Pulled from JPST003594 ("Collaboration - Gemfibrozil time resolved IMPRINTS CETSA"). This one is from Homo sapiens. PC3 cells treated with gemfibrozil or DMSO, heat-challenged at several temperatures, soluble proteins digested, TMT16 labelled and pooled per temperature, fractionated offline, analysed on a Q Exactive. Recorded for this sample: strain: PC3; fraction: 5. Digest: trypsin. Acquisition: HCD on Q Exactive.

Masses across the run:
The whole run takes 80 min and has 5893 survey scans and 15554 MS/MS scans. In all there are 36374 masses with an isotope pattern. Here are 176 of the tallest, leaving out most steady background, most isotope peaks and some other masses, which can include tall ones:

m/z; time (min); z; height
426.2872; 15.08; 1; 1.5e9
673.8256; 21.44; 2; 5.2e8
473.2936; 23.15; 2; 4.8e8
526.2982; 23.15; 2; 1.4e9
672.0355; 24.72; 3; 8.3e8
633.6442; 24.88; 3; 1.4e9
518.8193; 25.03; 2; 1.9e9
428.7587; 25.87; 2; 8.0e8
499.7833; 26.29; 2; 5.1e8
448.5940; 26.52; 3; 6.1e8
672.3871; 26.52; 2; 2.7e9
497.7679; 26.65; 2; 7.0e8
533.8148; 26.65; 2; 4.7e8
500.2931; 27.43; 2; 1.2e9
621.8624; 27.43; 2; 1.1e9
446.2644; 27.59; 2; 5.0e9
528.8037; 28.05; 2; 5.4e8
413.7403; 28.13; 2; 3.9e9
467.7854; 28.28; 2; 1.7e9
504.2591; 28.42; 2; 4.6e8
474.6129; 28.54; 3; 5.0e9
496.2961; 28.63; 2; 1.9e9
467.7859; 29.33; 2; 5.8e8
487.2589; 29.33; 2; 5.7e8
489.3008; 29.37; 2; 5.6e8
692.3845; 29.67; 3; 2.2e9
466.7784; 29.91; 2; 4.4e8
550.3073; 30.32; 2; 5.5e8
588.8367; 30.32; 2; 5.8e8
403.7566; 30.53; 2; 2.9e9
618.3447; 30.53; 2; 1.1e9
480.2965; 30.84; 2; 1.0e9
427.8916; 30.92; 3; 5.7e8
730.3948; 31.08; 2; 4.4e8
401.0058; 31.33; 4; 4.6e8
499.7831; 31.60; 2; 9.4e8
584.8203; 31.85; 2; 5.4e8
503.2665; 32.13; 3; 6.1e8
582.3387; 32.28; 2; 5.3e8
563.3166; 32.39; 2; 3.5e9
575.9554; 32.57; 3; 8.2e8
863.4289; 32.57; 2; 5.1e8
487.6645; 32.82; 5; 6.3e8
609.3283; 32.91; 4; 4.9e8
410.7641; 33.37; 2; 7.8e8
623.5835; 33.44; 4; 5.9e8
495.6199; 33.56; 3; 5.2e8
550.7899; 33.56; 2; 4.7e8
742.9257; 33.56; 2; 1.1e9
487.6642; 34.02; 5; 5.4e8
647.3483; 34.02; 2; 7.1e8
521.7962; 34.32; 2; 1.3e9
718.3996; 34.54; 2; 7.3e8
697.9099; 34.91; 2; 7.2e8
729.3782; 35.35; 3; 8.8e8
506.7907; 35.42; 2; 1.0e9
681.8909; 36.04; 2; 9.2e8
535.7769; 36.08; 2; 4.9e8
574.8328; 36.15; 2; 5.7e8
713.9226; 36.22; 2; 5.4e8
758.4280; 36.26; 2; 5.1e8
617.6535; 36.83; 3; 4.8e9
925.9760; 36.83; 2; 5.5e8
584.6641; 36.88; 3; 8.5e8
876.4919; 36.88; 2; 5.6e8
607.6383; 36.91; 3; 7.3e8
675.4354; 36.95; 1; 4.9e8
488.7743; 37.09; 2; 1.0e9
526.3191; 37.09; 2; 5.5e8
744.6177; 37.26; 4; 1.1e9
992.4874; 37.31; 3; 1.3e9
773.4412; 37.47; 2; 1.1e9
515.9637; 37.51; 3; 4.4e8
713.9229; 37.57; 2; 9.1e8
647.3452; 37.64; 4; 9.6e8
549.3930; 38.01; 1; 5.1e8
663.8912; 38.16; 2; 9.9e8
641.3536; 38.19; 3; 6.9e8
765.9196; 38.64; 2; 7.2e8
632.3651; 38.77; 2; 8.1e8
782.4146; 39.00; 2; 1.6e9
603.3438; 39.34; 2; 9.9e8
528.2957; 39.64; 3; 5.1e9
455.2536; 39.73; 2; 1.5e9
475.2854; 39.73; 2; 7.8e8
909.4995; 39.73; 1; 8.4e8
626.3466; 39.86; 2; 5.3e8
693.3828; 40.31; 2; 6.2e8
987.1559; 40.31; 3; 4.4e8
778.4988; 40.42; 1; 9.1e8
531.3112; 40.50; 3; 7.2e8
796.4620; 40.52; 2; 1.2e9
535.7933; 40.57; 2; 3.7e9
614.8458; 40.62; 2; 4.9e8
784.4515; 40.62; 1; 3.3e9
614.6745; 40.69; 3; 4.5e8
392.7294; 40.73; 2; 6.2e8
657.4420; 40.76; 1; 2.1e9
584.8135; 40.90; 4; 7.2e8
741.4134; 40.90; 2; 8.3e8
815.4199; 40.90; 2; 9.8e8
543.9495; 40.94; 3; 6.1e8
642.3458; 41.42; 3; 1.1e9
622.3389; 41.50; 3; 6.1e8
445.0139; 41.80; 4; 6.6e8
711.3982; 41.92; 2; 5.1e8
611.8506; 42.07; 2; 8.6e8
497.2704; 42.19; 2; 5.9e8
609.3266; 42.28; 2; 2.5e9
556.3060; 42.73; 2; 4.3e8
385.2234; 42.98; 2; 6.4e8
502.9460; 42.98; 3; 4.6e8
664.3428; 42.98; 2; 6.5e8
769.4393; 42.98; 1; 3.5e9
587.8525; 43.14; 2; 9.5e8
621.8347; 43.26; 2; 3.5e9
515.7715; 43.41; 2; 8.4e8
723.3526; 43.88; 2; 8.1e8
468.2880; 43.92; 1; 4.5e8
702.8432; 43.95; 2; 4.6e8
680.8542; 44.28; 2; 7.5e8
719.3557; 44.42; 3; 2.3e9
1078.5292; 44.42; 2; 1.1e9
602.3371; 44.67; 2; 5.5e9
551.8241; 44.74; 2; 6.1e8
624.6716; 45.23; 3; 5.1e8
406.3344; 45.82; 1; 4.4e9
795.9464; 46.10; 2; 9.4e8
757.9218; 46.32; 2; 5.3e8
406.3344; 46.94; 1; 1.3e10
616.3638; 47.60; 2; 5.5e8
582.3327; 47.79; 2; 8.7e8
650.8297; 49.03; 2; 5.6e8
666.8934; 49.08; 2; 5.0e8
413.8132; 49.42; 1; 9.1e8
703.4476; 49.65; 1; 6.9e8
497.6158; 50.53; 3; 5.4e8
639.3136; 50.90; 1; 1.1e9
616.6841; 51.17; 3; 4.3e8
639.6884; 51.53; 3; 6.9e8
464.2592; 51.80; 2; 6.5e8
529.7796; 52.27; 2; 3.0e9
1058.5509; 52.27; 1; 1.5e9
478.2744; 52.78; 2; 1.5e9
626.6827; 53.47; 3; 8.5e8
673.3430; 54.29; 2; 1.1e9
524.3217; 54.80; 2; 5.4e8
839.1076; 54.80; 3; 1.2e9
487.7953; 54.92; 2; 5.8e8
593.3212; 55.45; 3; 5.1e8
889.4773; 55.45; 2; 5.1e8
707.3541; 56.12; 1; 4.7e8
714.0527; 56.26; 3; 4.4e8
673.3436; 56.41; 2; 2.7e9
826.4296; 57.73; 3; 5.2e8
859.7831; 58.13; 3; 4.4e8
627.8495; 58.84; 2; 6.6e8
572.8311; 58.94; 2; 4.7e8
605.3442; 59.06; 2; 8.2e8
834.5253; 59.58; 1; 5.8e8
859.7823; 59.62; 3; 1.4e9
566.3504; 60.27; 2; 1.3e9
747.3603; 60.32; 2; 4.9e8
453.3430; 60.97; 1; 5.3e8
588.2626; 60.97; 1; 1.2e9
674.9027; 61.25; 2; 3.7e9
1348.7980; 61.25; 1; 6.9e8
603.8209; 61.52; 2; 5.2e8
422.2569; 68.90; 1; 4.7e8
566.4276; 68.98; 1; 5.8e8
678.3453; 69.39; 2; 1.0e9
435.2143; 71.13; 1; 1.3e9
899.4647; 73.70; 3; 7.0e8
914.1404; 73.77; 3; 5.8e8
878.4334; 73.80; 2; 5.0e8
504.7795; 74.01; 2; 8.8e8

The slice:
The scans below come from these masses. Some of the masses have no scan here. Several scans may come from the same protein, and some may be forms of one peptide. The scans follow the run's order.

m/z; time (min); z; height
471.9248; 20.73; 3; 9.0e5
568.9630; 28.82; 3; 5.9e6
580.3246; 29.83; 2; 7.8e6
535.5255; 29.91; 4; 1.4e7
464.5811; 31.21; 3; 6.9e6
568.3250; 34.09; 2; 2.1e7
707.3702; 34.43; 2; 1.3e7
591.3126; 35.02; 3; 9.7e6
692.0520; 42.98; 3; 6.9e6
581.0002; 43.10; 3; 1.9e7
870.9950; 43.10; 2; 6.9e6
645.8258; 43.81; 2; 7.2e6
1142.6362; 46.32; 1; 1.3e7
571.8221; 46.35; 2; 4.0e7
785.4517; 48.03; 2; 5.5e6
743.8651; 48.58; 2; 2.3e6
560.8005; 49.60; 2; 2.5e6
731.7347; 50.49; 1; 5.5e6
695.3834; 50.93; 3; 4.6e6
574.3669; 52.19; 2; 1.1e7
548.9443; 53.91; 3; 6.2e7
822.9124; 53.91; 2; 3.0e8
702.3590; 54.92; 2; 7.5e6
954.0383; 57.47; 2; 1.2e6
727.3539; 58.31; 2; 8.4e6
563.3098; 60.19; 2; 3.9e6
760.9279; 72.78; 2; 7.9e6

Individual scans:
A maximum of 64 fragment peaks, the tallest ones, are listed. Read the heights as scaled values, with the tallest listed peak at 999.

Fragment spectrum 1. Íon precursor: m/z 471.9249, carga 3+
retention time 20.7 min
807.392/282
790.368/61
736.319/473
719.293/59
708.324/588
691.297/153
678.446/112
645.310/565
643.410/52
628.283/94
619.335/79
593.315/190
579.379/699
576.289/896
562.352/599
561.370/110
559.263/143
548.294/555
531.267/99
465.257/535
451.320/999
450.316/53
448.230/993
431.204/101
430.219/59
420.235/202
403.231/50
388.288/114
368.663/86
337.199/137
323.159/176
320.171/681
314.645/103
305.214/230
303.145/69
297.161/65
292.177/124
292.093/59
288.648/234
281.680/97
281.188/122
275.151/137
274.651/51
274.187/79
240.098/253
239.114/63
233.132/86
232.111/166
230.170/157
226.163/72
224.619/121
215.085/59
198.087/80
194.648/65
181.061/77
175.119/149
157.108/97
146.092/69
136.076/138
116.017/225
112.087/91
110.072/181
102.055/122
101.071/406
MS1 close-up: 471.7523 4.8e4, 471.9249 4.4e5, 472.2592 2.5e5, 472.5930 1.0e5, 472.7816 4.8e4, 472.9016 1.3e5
Annotation: imm Q 101.07, imm R-NH3 112.09, imm Y 136.08, b3++ 224.62, y1++ 226.16, y2-NH3++ 281.68, b4++ 288.65, a2 292.18, b2-NH3 303.15, tag ion 305.21, b2 320.17, b5++ 368.66, a3 420.24, b3-H2O 430.22, b3-NH3 431.20, b3 448.23, y1 451.32, a4 548.29, b4-NH3 559.26, y2-H2O 561.37, y2-NH3 562.35, b4 576.29, y2 579.38, y3 678.45, a5 708.32, b5-NH3 719.29, b5 736.32
ID: RYQQC[Carbamidomethyl]VQK[TMTpro], almost certain, 99%
Protein: TP53-regulated inhibitor of apoptosis 1 (TRIAP1, O43715)

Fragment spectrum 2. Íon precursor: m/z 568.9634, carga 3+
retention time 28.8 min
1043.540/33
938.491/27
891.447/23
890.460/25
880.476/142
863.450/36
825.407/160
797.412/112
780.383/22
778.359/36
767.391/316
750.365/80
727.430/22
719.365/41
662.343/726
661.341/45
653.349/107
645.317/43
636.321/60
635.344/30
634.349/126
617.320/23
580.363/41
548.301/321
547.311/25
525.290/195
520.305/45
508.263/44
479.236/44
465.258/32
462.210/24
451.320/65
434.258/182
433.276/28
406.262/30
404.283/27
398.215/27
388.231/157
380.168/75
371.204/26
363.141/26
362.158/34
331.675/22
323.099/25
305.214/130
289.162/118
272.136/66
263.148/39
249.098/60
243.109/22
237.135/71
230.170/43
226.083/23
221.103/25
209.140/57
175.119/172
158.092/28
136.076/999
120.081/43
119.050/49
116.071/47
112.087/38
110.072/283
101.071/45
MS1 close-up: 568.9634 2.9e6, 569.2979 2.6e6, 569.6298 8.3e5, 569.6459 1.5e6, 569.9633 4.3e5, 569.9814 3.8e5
Annotation: imm Q 101.07, imm H 110.07, imm R-NH3 112.09, imm Y 136.08, y1-NH3 158.09, y1 175.12, int(HV-CO) 209.14, int(HV) 237.14, int(NQ) 243.11, y4++ 263.15, y2-NH3 272.14, y2 289.16, tag ion 305.21, y3-NH3 371.20, int(NQH) 380.17, y3 388.23, a1 406.26, b1 434.26, int(NQHV) 479.24, y4-NH3 508.26, a2 520.31, y4 525.29, b2 548.30, a3 634.35, y10++ 636.32, b3-NH3 645.32, y5 653.35, b3 662.34, y6-NH3 750.37, y6 767.39, a4 797.41, b4 825.41, y7-NH3 863.45, y7 880.48, b5 938.49, y8 1043.54
ID: [TMTpro]-ENNYLNQHVNR, almost certain, 99%
Protein: Nucleolar and spindle-associated protein 1 (NUSAP1, Q9BXS6)

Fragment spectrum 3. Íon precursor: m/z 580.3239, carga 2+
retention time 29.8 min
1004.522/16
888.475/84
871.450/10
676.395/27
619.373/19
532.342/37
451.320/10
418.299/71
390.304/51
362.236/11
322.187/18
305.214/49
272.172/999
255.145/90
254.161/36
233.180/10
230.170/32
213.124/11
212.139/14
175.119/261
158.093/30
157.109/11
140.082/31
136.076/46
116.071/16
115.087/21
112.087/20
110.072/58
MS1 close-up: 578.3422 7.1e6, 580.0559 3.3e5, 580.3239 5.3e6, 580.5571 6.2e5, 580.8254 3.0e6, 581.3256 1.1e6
Annotation: imm R-NH3 112.09, y1-H2O 157.11, y1-NH3 158.09, y1 175.12, y2-H2O 254.16, y2-NH3 255.15, y2 272.17, tag ion 305.21, a1 390.30, b1 418.30, b2 532.34, b3 619.37, b4 676.40, b6-NH3 871.45, b6 888.48
ID: [TMTpro]-INSGPDPR, almost certain, 99%
Protein: Protein SCAF11 (SCAF11, Q99590)

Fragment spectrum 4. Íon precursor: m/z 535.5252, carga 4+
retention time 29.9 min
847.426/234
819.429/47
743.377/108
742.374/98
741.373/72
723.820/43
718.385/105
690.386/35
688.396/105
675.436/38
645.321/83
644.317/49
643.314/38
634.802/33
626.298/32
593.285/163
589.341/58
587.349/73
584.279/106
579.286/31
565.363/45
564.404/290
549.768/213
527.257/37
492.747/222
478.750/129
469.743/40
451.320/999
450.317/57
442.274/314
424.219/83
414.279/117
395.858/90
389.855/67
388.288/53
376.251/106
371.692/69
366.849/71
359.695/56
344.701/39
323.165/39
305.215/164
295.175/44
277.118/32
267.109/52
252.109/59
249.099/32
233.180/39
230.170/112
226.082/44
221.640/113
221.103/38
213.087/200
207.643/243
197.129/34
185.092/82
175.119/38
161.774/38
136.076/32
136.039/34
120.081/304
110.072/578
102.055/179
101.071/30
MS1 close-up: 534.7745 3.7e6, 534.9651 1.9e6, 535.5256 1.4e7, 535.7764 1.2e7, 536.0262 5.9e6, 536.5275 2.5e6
Annotation: imm E 102.06, imm H 110.07, imm F 120.08, b1++ 221.64, int(EH-H2O) 249.10, int(HN) 252.11, int(EH) 267.11, int(FE) 277.12, b2++ 295.18, tag ion 305.22, b3++ 359.70, b6+++ 366.85, b7+++ 395.86, a1 414.28, b4++ 424.22, b1 442.27, y1 451.32, b5++ 492.75, b6++ 549.77, y2 564.40, b7-H2O++ 584.28, b2 589.34, b7++ 593.29, y3-H2O 675.44, a3 690.39, b3 718.39, b9++ 723.82, a4 819.43, b4 847.43
ID: [TMTpro]-HFEEHNSM[Oxidation]NELK[TMTpro], almost certain, 99%
Protein: Nucleolar and spindle-associated protein 1 (NUSAP1, Q9BXS6)

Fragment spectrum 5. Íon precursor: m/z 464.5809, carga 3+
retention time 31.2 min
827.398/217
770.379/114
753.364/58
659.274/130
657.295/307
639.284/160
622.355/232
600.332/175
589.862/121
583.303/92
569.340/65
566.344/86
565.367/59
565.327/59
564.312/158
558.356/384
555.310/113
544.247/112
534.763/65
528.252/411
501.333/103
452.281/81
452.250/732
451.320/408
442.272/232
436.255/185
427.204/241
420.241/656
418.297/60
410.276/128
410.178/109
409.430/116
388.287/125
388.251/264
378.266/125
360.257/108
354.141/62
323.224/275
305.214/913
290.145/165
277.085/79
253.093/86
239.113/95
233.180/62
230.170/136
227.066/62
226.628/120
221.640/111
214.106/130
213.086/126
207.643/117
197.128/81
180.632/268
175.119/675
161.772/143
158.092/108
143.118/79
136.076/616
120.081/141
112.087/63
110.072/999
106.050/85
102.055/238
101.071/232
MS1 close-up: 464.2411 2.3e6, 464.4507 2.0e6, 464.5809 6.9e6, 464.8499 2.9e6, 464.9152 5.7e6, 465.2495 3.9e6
Annotation: imm E 102.06, imm H 110.07, imm R-NH3 112.09, y1-NH3 158.09, y1 175.12, y3++ 214.11, y2 290.15, tag ion 305.21, int(THD) 354.14, y3-NH3 410.18, y3 427.20, b1 452.25, b2-CH4SO 501.33, y4 528.25, b3-CH4SO 558.36, b3 622.36, y5-H2O 639.28, y5 657.30, y6 770.38, y7 827.40
ID: [TMTpro]-M[Oxidation]LGLETHDR, almost certain, 99%
Protein: COP9 signalosome complex subunit 5 (COPS5, Q92905)

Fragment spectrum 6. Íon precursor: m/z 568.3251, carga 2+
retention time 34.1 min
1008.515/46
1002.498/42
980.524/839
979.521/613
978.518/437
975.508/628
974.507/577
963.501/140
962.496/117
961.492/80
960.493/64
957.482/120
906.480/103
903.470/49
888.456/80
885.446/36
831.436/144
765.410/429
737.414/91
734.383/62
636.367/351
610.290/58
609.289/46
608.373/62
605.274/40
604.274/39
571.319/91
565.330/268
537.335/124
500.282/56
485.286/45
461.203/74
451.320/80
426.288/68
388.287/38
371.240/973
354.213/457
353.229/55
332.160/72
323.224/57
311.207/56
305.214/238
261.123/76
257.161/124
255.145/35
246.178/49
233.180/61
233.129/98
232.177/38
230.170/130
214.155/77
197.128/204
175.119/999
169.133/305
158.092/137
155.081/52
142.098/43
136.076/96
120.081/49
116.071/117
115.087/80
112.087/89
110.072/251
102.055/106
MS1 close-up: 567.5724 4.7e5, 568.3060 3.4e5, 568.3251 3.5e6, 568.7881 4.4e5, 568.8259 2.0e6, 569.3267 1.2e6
Annotation: imm E 102.06, imm R-NH3 112.09, imm Y 136.08, y1-NH3 158.09, y1 175.12, y2-NH3 257.16, tag ion 305.21, y3-H2O 353.23, y3-NH3 354.21, y3 371.24, int(YAEP) 461.20, y4 500.28, a2 537.34, b2 565.33, y5 571.32, a3 608.37, b3 636.37, y6 734.38, a4 737.41, b4 765.41
ID: [TMTpro]-PYAEPVR, almost certain, 98%
Protein: Rho GTPase-activating protein 29 (ARHGAP29, Q52LW3)

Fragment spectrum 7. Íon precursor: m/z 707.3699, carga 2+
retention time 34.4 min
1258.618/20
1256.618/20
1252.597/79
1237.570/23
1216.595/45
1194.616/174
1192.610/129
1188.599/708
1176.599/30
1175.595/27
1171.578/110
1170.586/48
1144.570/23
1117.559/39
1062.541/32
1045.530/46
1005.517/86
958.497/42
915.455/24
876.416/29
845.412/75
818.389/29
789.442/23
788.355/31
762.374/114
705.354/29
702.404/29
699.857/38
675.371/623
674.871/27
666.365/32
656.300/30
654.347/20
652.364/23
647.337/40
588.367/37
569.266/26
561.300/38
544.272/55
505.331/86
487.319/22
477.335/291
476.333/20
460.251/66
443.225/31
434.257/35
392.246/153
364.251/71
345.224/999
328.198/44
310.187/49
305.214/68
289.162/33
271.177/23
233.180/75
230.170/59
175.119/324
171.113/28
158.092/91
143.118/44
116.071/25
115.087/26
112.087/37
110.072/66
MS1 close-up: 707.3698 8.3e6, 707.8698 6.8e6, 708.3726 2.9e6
Annotation: imm R-NH3 112.09, int(GL-CO) 143.12, y1-NH3 158.09, int(GL) 171.11, y1 175.12, y2-NH3 271.18, tag ion 305.21, y3-NH3 328.20, y3 345.22, a1 364.25, b1 392.25, y4-NH3 443.23, y4 460.25, a2 477.34, b2-H2O 487.32, b2 505.33, y5-NH3 544.27, y5 561.30, b3-CH4SO 588.37, b3 652.36, precursor-CH4SO++ 675.37, y7 705.35, y8 762.37, b6-CH4SO 789.44, y9-CH4SO 845.41, y10-CH4SO 958.50, b8-CH4SO 1005.52, b9-CH4SO 1062.54
ID: [TMTpro]-SIM[Oxidation]GGSTDGLR, almost certain, 99%
Protein: Protein transport protein Sec31A (SEC31A, O94979)

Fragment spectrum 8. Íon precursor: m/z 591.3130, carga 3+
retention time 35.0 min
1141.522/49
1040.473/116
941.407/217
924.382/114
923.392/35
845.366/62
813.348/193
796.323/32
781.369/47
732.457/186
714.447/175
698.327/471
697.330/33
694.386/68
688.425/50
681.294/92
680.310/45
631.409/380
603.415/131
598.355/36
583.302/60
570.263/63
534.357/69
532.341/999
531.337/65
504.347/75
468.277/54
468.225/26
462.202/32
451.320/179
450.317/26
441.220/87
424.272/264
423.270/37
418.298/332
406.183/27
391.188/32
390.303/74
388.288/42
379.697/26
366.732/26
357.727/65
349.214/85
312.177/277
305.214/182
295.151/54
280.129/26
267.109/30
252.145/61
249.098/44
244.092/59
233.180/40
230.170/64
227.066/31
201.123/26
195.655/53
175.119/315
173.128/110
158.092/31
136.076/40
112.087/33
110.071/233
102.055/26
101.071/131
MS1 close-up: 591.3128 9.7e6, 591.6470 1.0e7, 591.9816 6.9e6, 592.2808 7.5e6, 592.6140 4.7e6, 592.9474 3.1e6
Annotation: imm Q 101.07, imm E 102.06, imm H 110.07, imm R-NH3 112.09, y1-NH3 158.09, int(VT-CO) 173.13, y1 175.12, int(VT) 201.12, int(QD) 244.09, int(EH-H2O) 249.10, int(EH) 267.11, y2-NH3 295.15, tag ion 305.21, y2 312.18, a1 390.30, b1 418.30, y3 441.22, y7-H2O++ 462.20, a2 504.35, b2 532.34, y4 570.26, a3 603.42, b3 631.41, y5-H2O 680.31, y5-NH3 681.29, y5 698.33, b4-H2O 714.45, b4 732.46, y6-NH3 796.32, y6 813.35, y7-H2O 923.39, y7-NH3 924.38, y7 941.41, y8 1040.47, y9 1141.52
ID: [TMTpro]-LNVTVQDQEEHR, almost certain, 99%
Protein: Ethanolamine kinase 1 (ETNK1, Q9HBU6)

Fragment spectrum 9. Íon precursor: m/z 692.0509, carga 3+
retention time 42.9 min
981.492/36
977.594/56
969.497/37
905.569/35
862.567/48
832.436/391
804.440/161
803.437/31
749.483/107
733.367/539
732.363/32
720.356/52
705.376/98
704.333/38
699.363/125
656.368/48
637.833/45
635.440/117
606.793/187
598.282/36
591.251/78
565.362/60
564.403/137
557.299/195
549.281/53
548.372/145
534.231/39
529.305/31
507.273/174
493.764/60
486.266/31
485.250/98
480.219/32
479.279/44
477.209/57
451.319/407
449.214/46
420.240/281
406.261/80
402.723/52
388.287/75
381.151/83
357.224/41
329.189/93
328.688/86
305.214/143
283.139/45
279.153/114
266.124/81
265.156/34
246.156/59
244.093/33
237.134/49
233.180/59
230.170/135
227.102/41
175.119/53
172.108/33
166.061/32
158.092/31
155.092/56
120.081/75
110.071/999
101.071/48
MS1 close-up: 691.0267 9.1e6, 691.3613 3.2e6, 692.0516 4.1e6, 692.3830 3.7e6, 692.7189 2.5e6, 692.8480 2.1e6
Annotation: imm Q 101.07, imm H 110.07, int(PE) 227.10, int(VH) 237.13, int(QD) 244.09, int(HQ) 266.12, tag ion 305.21, int(HQD) 381.15, b1 420.24, y1 451.32, a2 479.28, int(VHQD) 480.22, b6++ 485.25, b2 507.27, b7++ 549.28, y2 564.40, b8-NH3++ 598.28, b8++ 606.79, y3 635.44, a4 705.38, b10++ 720.36, b4 733.37, y4 749.48, a5 804.44, b5 832.44, y5 862.57, b6 969.50, y6 977.59
ID: [TMTpro]-DSPEVHQDLNALK[TMTpro], almost certain, 99%
Protein: Mediator of RNA polymerase II transcription subunit 9 (MED9, Q9NWA0)

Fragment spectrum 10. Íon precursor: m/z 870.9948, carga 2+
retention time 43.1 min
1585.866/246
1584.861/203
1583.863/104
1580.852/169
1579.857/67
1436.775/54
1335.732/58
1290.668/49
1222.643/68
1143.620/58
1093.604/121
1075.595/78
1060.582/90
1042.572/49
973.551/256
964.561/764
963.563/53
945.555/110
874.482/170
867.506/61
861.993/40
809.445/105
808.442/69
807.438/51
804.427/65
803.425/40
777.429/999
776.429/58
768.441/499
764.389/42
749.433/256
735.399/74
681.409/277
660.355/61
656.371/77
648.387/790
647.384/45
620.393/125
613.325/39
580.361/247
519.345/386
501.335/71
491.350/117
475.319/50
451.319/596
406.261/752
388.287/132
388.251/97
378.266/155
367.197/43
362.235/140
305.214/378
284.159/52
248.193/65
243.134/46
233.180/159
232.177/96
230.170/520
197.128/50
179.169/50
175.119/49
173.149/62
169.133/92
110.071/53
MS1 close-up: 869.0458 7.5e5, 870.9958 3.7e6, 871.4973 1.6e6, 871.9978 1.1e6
Annotation: int(PV-CO) 169.13, int(PV) 197.13, int(LE) 243.13, int(PVS) 284.16, tag ion 305.21, a1 378.27, b1 406.26, y1 451.32, a2 491.35, b2-H2O 501.34, b2 519.35, y2 580.36, a3 620.39, b3 648.39, y3 681.41, a4 749.43, y4 768.44, b4 777.43, precursor-H2O++ 861.99, y5 867.51, b5 874.48, a6 945.56, y6 964.56, b6 973.55, b7-H2O 1042.57, b7 1060.58, y7-H2O 1075.60, y7 1093.60, b8-H2O 1143.62, y8 1222.64, b9 1290.67, y9 1335.73
ID: [TMTpro]-TLEEPVSTEK[TMTpro], almost certain, 99%
Protein: Protein SCAF11 (SCAF11, Q99590)

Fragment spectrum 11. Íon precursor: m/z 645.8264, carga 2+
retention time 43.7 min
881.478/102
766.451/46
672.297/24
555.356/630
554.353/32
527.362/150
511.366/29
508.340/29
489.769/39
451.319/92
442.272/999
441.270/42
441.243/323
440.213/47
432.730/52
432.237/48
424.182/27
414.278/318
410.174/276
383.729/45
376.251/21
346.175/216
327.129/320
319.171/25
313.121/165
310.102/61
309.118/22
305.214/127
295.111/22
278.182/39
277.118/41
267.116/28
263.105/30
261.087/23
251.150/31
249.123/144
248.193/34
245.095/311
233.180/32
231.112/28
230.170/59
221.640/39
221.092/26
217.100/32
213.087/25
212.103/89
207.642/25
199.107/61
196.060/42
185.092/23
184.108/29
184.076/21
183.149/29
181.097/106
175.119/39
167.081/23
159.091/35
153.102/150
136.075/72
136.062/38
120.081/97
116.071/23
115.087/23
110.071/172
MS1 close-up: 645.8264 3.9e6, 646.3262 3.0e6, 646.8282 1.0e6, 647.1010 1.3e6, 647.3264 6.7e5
Annotation: imm H 110.07, imm F 120.08, int(PN-CO) 184.11, int(DP-CO) 185.09, int(PN) 212.10, int(DP) 213.09, int(PM[Oxidation]-CO) 217.10, int(PM[Oxidation]) 245.10, y2-CH4SO 249.12, y2-H2O 295.11, tag ion 305.21, y2 313.12, int(PND) 327.13, y3-CH4SO 346.18, b4++ 383.73, y3 410.17, a1 414.28, int(PNDP) 424.18, b5-H2O++ 432.24, b5-NH3++ 432.73, int(LPND) 440.21, b5++ 441.24, b1 442.27, b6++ 489.77, a2 527.36, b2 555.36, y6-CH4SO 672.30, b4 766.45, b5 881.48
ID: [TMTpro]-HLPNDPM[Oxidation]F, highly likely, 95%
Protein: Citrate synthase, mitochondrial (CS, O75390)

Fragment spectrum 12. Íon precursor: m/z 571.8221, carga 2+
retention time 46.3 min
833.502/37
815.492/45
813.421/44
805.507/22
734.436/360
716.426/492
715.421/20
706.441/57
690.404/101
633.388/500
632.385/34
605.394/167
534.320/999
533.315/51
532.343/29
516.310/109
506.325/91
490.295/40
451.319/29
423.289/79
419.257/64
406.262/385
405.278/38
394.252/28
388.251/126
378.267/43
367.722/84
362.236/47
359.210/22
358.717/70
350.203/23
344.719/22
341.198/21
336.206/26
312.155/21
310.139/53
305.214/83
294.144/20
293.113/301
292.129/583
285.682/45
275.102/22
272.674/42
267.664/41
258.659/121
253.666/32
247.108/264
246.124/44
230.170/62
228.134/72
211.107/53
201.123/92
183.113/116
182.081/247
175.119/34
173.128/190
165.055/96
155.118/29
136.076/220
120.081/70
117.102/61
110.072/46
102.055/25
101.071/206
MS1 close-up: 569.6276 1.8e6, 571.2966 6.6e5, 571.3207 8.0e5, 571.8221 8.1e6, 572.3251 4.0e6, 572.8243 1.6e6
Annotation: imm Q 101.07, imm Y 136.08, int(VT-CO) 173.13, y1 182.08, int(VT-H2O) 183.11, int(VT) 201.12, int(QV) 228.13, y2-H2O 292.13, y2-NH3 293.11, tag ion 305.21, y2 310.14, a1 378.27, b1 406.26, a2 506.33, b2-H2O 516.31, b2 534.32, a3 605.39, b3 633.39, a4 706.44, b4-H2O 716.43, b4 734.44, a5 805.51, b5-H2O 815.49, b5 833.50
ID: [TMTpro]-TQVTVQY, almost certain, 99%
Protein: S-adenosylmethionine synthase isoform type-2 (MAT2A, P31153) (or a close relative)

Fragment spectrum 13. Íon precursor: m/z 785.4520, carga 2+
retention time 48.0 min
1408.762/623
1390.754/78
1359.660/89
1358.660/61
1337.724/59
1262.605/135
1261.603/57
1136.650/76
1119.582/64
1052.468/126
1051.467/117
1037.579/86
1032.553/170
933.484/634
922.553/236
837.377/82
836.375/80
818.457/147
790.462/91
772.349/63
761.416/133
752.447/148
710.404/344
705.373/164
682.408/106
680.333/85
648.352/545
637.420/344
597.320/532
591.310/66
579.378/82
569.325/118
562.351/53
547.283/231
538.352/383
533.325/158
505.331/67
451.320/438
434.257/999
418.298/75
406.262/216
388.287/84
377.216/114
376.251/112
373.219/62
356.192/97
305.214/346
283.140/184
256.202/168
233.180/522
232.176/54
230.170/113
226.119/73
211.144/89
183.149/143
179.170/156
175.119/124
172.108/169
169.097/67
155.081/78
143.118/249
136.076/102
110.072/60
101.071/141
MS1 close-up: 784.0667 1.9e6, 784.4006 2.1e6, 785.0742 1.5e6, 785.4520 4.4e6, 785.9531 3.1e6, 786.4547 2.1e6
Annotation: tag ion 305.21, a1 406.26, b1 434.26, y1 451.32, a2 505.33, b2 533.33, y2 538.35, y3 637.42, b3 648.35, b4 705.37, y4 752.45, a5 790.46, b5 818.46, y6 922.55, b6 933.48, b7 1032.55, y7 1037.58, b8 1119.58, y8 1136.65
ID: [TMTpro]-EVDGLDVSK[TMTpro], almost certain, 99%
Protein: Cytoplasmic dynein 1 heavy chain 1 (DYNC1H1, Q14204)

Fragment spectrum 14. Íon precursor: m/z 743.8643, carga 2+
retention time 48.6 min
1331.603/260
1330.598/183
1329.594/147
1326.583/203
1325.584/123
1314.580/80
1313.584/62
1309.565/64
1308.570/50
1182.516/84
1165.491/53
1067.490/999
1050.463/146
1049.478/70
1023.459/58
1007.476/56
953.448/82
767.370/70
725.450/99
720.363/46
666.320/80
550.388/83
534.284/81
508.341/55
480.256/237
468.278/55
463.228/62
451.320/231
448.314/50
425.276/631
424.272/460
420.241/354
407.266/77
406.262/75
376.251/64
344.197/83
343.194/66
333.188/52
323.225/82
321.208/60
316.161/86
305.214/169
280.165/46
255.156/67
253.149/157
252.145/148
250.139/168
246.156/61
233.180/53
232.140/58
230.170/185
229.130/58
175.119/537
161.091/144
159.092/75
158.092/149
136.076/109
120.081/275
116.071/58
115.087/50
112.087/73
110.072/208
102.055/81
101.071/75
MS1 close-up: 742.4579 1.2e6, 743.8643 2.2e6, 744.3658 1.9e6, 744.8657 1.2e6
Annotation: imm E 102.06, imm R-NH3 112.09, imm F 120.08, y1-NH3 158.09, imm W 159.09, y1 175.12, y2-NH3 229.13, y2 246.16, tag ion 305.21, y3-NH3 316.16, y3 333.19, b1 420.24, y4-NH3 463.23, y4 480.26, b2 534.28, y6 666.32, b3 720.36, y7 767.37, y8 953.45, b6 1007.48, y9-H2O 1049.48, y9-NH3 1050.46, y9 1067.49
ID: [TMTpro]-N[Deamidated]NWTGEFSAR, almost certain, 99%
Protein: BRISC and BRCA1-A complex member 2 (BABAM2, Q9NXR7)

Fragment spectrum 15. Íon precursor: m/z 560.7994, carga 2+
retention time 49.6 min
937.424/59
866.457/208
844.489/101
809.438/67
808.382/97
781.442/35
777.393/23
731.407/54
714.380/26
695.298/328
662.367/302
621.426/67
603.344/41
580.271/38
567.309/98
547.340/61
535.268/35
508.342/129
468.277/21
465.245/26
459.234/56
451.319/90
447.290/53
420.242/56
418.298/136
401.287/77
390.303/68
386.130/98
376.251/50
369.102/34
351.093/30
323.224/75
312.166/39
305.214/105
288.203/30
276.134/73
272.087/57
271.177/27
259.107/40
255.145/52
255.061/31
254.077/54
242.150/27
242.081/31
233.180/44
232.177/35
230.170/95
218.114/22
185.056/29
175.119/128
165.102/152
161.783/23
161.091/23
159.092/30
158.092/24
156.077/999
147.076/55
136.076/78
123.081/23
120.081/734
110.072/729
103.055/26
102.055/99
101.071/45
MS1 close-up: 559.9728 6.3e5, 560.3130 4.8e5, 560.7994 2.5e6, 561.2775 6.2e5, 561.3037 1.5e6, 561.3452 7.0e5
Annotation: imm E 102.06, imm H 110.07, imm F 120.08, y1 156.08, y2 255.15, tag ion 305.21, y3 312.17, a1 390.30, b1 418.30, y4 459.23, b2 547.34, b3 662.37, a4 781.44, b4 809.44, b5 866.46
ID: [TMTpro]-IEDFGVH, almost certain, 99%
Protein: COP9 signalosome complex subunit 5 (COPS5, Q92905)

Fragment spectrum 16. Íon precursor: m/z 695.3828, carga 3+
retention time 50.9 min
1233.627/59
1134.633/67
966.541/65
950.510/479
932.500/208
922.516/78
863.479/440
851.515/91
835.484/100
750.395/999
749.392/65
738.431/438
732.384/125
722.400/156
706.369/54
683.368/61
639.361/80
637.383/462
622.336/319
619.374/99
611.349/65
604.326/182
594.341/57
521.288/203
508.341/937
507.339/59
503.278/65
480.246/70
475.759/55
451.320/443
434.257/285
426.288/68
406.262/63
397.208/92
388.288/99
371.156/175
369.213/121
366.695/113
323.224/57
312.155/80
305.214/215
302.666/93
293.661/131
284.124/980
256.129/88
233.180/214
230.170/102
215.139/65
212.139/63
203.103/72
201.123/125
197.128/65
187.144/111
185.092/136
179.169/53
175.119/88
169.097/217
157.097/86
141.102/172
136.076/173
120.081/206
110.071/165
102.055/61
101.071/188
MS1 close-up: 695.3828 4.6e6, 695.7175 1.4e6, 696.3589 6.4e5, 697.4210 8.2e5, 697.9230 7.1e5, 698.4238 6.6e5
Annotation: imm Q 101.07, imm E 102.06, int(PA-CO) 141.10, int(SP-CO) 157.10, int(PA) 169.10, int(SP) 185.09, int(LT-CO) 187.14, int(LT-H2O) 197.13, int(LS) 201.12, int(LT) 215.14, int(SPA) 256.13, int(PAD) 284.12, tag ion 305.21, int(LSPA) 369.21, int(SPAD) 371.16, int(PADL) 397.21, a1 406.26, b1 434.26, y1 451.32, b2-H2O 503.28, y2 508.34, b2 521.29, a3 594.34, b3-H2O 604.33, y3-H2O 619.37, b3 622.34, y3 637.38, a4 722.40, b4-H2O 732.38, y4 738.43, b4 750.40, a5 835.48, y5 851.52, b5 863.48, a6 922.52, b6-H2O 932.50, b6 950.51, y6 966.54, y8 1134.63, b9 1233.63
ID: [TMTpro]-ESTQLSPADLTEGK[TMTpro], almost certain, 99%
Protein: RNA cytosine C(5)-methyltransferase NSUN2 (NSUN2, Q08J23)

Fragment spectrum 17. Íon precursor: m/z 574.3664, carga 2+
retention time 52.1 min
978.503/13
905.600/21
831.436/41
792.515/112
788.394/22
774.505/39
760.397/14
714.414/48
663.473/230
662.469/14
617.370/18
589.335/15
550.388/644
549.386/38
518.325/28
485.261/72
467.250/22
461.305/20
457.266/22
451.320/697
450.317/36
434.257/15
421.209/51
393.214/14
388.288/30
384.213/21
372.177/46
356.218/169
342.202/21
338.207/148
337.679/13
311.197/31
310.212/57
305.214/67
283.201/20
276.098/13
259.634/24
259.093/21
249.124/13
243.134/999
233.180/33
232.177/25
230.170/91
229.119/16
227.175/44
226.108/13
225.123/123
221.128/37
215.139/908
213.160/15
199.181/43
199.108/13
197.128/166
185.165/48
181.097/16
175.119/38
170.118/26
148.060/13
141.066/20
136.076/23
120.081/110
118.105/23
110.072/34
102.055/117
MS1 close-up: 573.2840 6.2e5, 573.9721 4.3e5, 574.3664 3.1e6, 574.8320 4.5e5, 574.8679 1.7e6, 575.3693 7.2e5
Annotation: a1 102.06, int(IV-CO) 185.17, int(LL-CO) 199.18, int(IV) 213.16, a2 215.14, b2-H2O 225.12, int(LL) 227.18, b2 243.13, tag ion 305.21, b3-H2O 338.21, int(EIV) 342.20, b3 356.22, y1 451.32, a4 457.27, b4-H2O 467.25, b4 485.26, y2 550.39, y3 663.47, y4-H2O 774.51, y4 792.52, y5 905.60
ID: ELLEIVK[TMTpro], almost certain, 98%
Protein: S-adenosylmethionine synthase isoform type-2 (MAT2A, P31153)

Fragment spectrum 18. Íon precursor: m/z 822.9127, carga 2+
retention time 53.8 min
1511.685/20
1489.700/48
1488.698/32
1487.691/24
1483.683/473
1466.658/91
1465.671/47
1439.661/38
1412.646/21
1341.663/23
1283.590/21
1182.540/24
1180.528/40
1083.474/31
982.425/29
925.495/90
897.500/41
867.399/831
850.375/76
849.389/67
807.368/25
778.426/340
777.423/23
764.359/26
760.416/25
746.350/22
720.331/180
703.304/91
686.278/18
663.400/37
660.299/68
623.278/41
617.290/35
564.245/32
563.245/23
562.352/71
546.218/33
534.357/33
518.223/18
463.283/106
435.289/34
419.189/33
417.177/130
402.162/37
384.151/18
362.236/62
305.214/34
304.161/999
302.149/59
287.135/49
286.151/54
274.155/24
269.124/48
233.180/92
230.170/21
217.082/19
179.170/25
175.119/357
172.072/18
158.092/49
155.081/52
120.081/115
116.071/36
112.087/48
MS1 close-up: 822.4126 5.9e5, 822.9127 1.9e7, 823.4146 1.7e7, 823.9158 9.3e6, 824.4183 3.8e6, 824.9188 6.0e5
Annotation: imm R-NH3 112.09, imm F 120.08, int(PG) 155.08, y1-NH3 158.09, y1 175.12, int(TD) 217.08, y2-H2O 286.15, y2-NH3 287.14, int(FPG) 302.15, y2 304.16, tag ion 305.21, b1 362.24, y3-NH3 402.16, int(DFPG) 417.18, y3 419.19, a2 435.29, b2 463.28, a3 534.36, int(PGFDE) 546.22, b3 562.35, y5 623.28, b4 663.40, y6-NH3 703.30, y6 720.33, b5-H2O 760.42, b5 778.43, y7-H2O 849.39, y7-NH3 850.38, y7 867.40, a6 897.50, b6 925.50, y8 982.43, y9 1083.47, y10 1182.54, y11 1283.59, b10 1341.66
ID: [TMTpro]-GTVTDFPGFDER, almost certain, 99%
Protein: Annexin A5 (ANXA5, P08758)

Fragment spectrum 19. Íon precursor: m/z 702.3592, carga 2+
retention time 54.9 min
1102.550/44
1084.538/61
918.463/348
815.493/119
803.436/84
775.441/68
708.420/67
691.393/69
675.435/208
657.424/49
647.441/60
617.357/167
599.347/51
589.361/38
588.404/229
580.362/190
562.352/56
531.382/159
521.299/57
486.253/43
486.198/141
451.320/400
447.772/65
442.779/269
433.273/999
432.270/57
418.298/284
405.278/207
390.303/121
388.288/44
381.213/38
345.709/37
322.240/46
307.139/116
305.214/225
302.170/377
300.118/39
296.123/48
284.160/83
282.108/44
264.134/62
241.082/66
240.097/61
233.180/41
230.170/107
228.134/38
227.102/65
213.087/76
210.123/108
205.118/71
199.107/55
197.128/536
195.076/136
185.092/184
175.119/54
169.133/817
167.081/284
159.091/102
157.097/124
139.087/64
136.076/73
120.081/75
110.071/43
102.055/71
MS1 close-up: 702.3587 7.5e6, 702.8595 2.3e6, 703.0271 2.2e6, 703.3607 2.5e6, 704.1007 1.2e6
Annotation: imm W 159.09, y2 205.12, int(DPS-H2O) 282.11, y3-H2O 284.16, int(DPS) 300.12, y3 302.17, tag ion 305.21, int(PSPV) 381.21, a1 405.28, b1 433.27, int(PSWD) 486.20, y5 486.25, a3 589.36, b3-H2O 599.35, b3 617.36, a4 775.44, b4 803.44, b5 918.46, b7-H2O 1084.54, b7 1102.55
ID: [TMTpro]-QPSWDPSPVS, almost certain, 99%
Protein: Reticulon-4 (RTN4, Q9NQC3)

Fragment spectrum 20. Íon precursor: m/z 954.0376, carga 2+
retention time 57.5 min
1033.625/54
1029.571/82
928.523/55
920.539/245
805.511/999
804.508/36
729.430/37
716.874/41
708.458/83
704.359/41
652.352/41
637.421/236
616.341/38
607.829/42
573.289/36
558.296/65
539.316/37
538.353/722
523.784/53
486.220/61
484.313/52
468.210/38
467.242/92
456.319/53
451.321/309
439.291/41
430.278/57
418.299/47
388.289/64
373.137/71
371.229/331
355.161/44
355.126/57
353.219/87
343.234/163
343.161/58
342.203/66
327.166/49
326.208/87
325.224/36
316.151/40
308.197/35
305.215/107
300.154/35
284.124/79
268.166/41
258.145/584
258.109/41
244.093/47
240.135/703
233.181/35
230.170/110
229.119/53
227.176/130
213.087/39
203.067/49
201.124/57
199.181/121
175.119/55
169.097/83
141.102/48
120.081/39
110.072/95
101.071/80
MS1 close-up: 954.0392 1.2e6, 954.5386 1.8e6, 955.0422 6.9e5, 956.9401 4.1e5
Annotation: int(PA-CO) 141.10, int(PA) 169.10, int(LL-CO) 199.18, int(SL) 201.12, int(DS) 203.07, int(DP) 213.09, int(LL) 227.18, int(ID) 229.12, b3-H2O 240.14, b3 258.15, int(PAV) 268.17, int(DPA) 284.12, tag ion 305.22, int(IDS) 316.15, int(LID) 342.20, a4 343.23, b4-H2O 353.22, b4 371.23, y1 451.32, a5 456.32, b5 484.31, y2 538.35, y3 637.42, y4 708.46, y5 805.51, y6 920.54, y7 1033.63
ID: GSLLIDSSTIDPAVSK[TMTpro], almost certain, 99%
Protein: 3-hydroxyisobutyrate dehydrogenase, mitochondrial (HIBADH, P31937)

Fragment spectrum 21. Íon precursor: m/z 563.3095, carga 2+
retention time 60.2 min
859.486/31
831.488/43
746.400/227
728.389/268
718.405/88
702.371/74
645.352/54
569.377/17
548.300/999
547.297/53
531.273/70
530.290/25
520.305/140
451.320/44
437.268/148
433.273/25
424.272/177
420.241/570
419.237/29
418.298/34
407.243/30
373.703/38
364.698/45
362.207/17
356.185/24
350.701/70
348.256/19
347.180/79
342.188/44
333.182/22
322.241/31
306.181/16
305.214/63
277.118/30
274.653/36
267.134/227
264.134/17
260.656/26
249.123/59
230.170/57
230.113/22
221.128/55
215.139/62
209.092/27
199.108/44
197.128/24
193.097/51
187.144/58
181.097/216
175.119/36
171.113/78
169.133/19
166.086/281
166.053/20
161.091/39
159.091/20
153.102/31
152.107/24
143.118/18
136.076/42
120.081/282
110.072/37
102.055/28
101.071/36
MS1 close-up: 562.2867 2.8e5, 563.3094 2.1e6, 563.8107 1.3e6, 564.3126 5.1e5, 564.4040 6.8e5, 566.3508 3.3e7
Annotation: imm Q 101.07, imm F 120.08, y1 166.09, int(PT-CO) 171.11, int(PT-H2O) 181.10, int(TL-CO) 187.14, int(TL-H2O) 197.13, int(PT) 199.11, int(TL) 215.14, y2-H2O 249.12, y2 267.13, tag ion 305.21, y3-H2O 362.21, b1 420.24, a2 520.31, b2-H2O 530.29, b2-NH3 531.27, b2 548.30, b3 645.35, a4 718.41, b4-H2O 728.39, b4 746.40, a5 831.49, b5 859.49
ID: [TMTpro]-DQPTLTF, almost certain, 99%
Protein: BRISC and BRCA1-A complex member 2 (BABAM2, Q9NXR7)

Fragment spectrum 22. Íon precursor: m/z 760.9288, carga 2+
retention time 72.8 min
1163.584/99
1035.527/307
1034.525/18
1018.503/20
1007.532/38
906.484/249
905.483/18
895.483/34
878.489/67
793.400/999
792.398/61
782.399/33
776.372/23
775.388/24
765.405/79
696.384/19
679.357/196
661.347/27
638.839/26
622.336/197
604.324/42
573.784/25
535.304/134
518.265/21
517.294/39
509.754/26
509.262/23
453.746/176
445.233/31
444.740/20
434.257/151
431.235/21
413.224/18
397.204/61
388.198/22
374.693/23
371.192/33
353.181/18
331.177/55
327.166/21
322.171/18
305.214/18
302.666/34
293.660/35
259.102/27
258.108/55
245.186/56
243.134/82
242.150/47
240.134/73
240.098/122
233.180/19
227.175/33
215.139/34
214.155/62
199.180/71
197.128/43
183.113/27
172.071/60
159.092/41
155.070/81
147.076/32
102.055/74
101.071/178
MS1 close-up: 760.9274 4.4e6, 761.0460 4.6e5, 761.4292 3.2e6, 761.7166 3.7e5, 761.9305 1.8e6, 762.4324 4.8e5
Annotation: imm Q 101.07, imm E 102.06, int(GN) 172.07, int(QL-CO) 214.16, int(LE-CO) 215.14, y2-H2O 227.18, int(EQ-H2O) 240.10, int(QL) 242.15, int(LE) 243.13, y2 245.19, int(EQ) 258.11, int(SGN) 259.10, tag ion 305.21, int(LEQ-H2O) 353.18, int(LEQ) 371.19, b1 434.26, b2-H2O 517.29, b2 535.30, b3-H2O 604.32, b3 622.34, b4-H2O 661.35, b4 679.36, a5 765.41, b5-H2O 775.39, b5-NH3 776.37, b5 793.40, a6 878.49, b6 906.48, a7 1007.53, b7-NH3 1018.50, b7 1035.53, b8 1163.58
ID: [TMTpro]-ETSGNLEQLLL, almost certain, 99%
Protein: Annexin A5 (ANXA5, P08758)

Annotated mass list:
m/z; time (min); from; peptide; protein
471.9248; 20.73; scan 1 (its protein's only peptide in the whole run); RYQQC[Carbamidomethyl]VQK[TMTpro]; TRIAP1 (rests on one peptide)
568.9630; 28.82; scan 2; [TMTpro]-ENNYLNQHVNR; NUSAP1
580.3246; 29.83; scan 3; [TMTpro]-INSGPDPR; SCAF11
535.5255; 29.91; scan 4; [TMTpro]-HFEEHNSM[Oxidation]NELK[TMTpro]; NUSAP1
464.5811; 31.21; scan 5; [TMTpro]-M[Oxidation]LGLETHDR; COPS5
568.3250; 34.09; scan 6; [TMTpro]-PYAEPVR; ARHGAP29
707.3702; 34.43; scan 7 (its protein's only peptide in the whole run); [TMTpro]-SIM[Oxidation]GGSTDGLR; SEC31A (rests on one peptide)
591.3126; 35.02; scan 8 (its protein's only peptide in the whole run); [TMTpro]-LNVTVQDQEEHR; ETNK1 (rests on one peptide)
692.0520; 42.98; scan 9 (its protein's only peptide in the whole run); [TMTpro]-DSPEVHQDLNALK[TMTpro]; MED9 (rests on one peptide)
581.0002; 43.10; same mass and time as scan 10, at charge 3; [TMTpro]-TLEEPVSTEK[TMTpro]; SCAF11
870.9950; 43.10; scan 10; [TMTpro]-TLEEPVSTEK[TMTpro]; SCAF11
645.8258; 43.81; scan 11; [TMTpro]-HLPNDPM[Oxidation]F; CS
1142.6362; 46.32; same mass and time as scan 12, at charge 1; [TMTpro]-TQVTVQY; MAT2A (or a close relative)
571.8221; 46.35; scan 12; [TMTpro]-TQVTVQY; MAT2A (or a close relative)
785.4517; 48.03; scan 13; [TMTpro]-EVDGLDVSK[TMTpro]; DYNC1H1
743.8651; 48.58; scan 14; [TMTpro]-N[Deamidated]NWTGEFSAR; BABAM2
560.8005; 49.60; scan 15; [TMTpro]-IEDFGVH; COPS5
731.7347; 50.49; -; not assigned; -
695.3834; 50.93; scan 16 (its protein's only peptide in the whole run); [TMTpro]-ESTQLSPADLTEGK[TMTpro]; NSUN2 (rests on one peptide)
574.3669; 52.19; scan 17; ELLEIVK[TMTpro]; MAT2A
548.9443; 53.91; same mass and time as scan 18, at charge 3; [TMTpro]-GTVTDFPGFDER; ANXA5
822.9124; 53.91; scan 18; [TMTpro]-GTVTDFPGFDER; ANXA5
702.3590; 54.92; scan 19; [TMTpro]-QPSWDPSPVS; RTN4
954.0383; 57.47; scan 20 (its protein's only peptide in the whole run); GSLLIDSSTIDPAVSK[TMTpro]; HIBADH (rests on one peptide)
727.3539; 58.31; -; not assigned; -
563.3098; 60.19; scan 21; [TMTpro]-DQPTLTF; BABAM2
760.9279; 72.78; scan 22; [TMTpro]-ETSGNLEQLLL; ANXA5

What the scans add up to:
- Scans 2 and 4: 2 peptides of Nucleolar and spindle-associated protein 1 (NUSAP1, Q9BXS6). These scans cover residues 209-220 and 385-395 of its 441 residues.
- Scans 3 and 10: 2 peptides of Protein SCAF11 (SCAF11, Q99590). These scans cover residues 1028-1035 and 1451-1460 of its 1463 residues.
- Scans 5 and 15: 2 peptides of COP9 signalosome complex subunit 5 (COPS5, Q92905). These scans cover residues 211-217 and 286-294 of its 334 residues.
- Scans 12 and 17: 2 peptides of S-adenosylmethionine synthase isoform type-2 (MAT2A, P31153). These scans cover residues 182-188 and 344-350 of its 395 residues. 1 of the peptides could also come from a close relative.
- Scans 14 and 21: 2 peptides of BRISC and BRCA1-A complex member 2 (BABAM2, Q9NXR7). These scans cover residues 163-172 and 321-327 of its 383 residues.
- Scans 18 and 22: 2 peptides of Annexin A5 (ANXA5, P08758). These scans cover residues 7-18 and 228-238 of its 320 residues.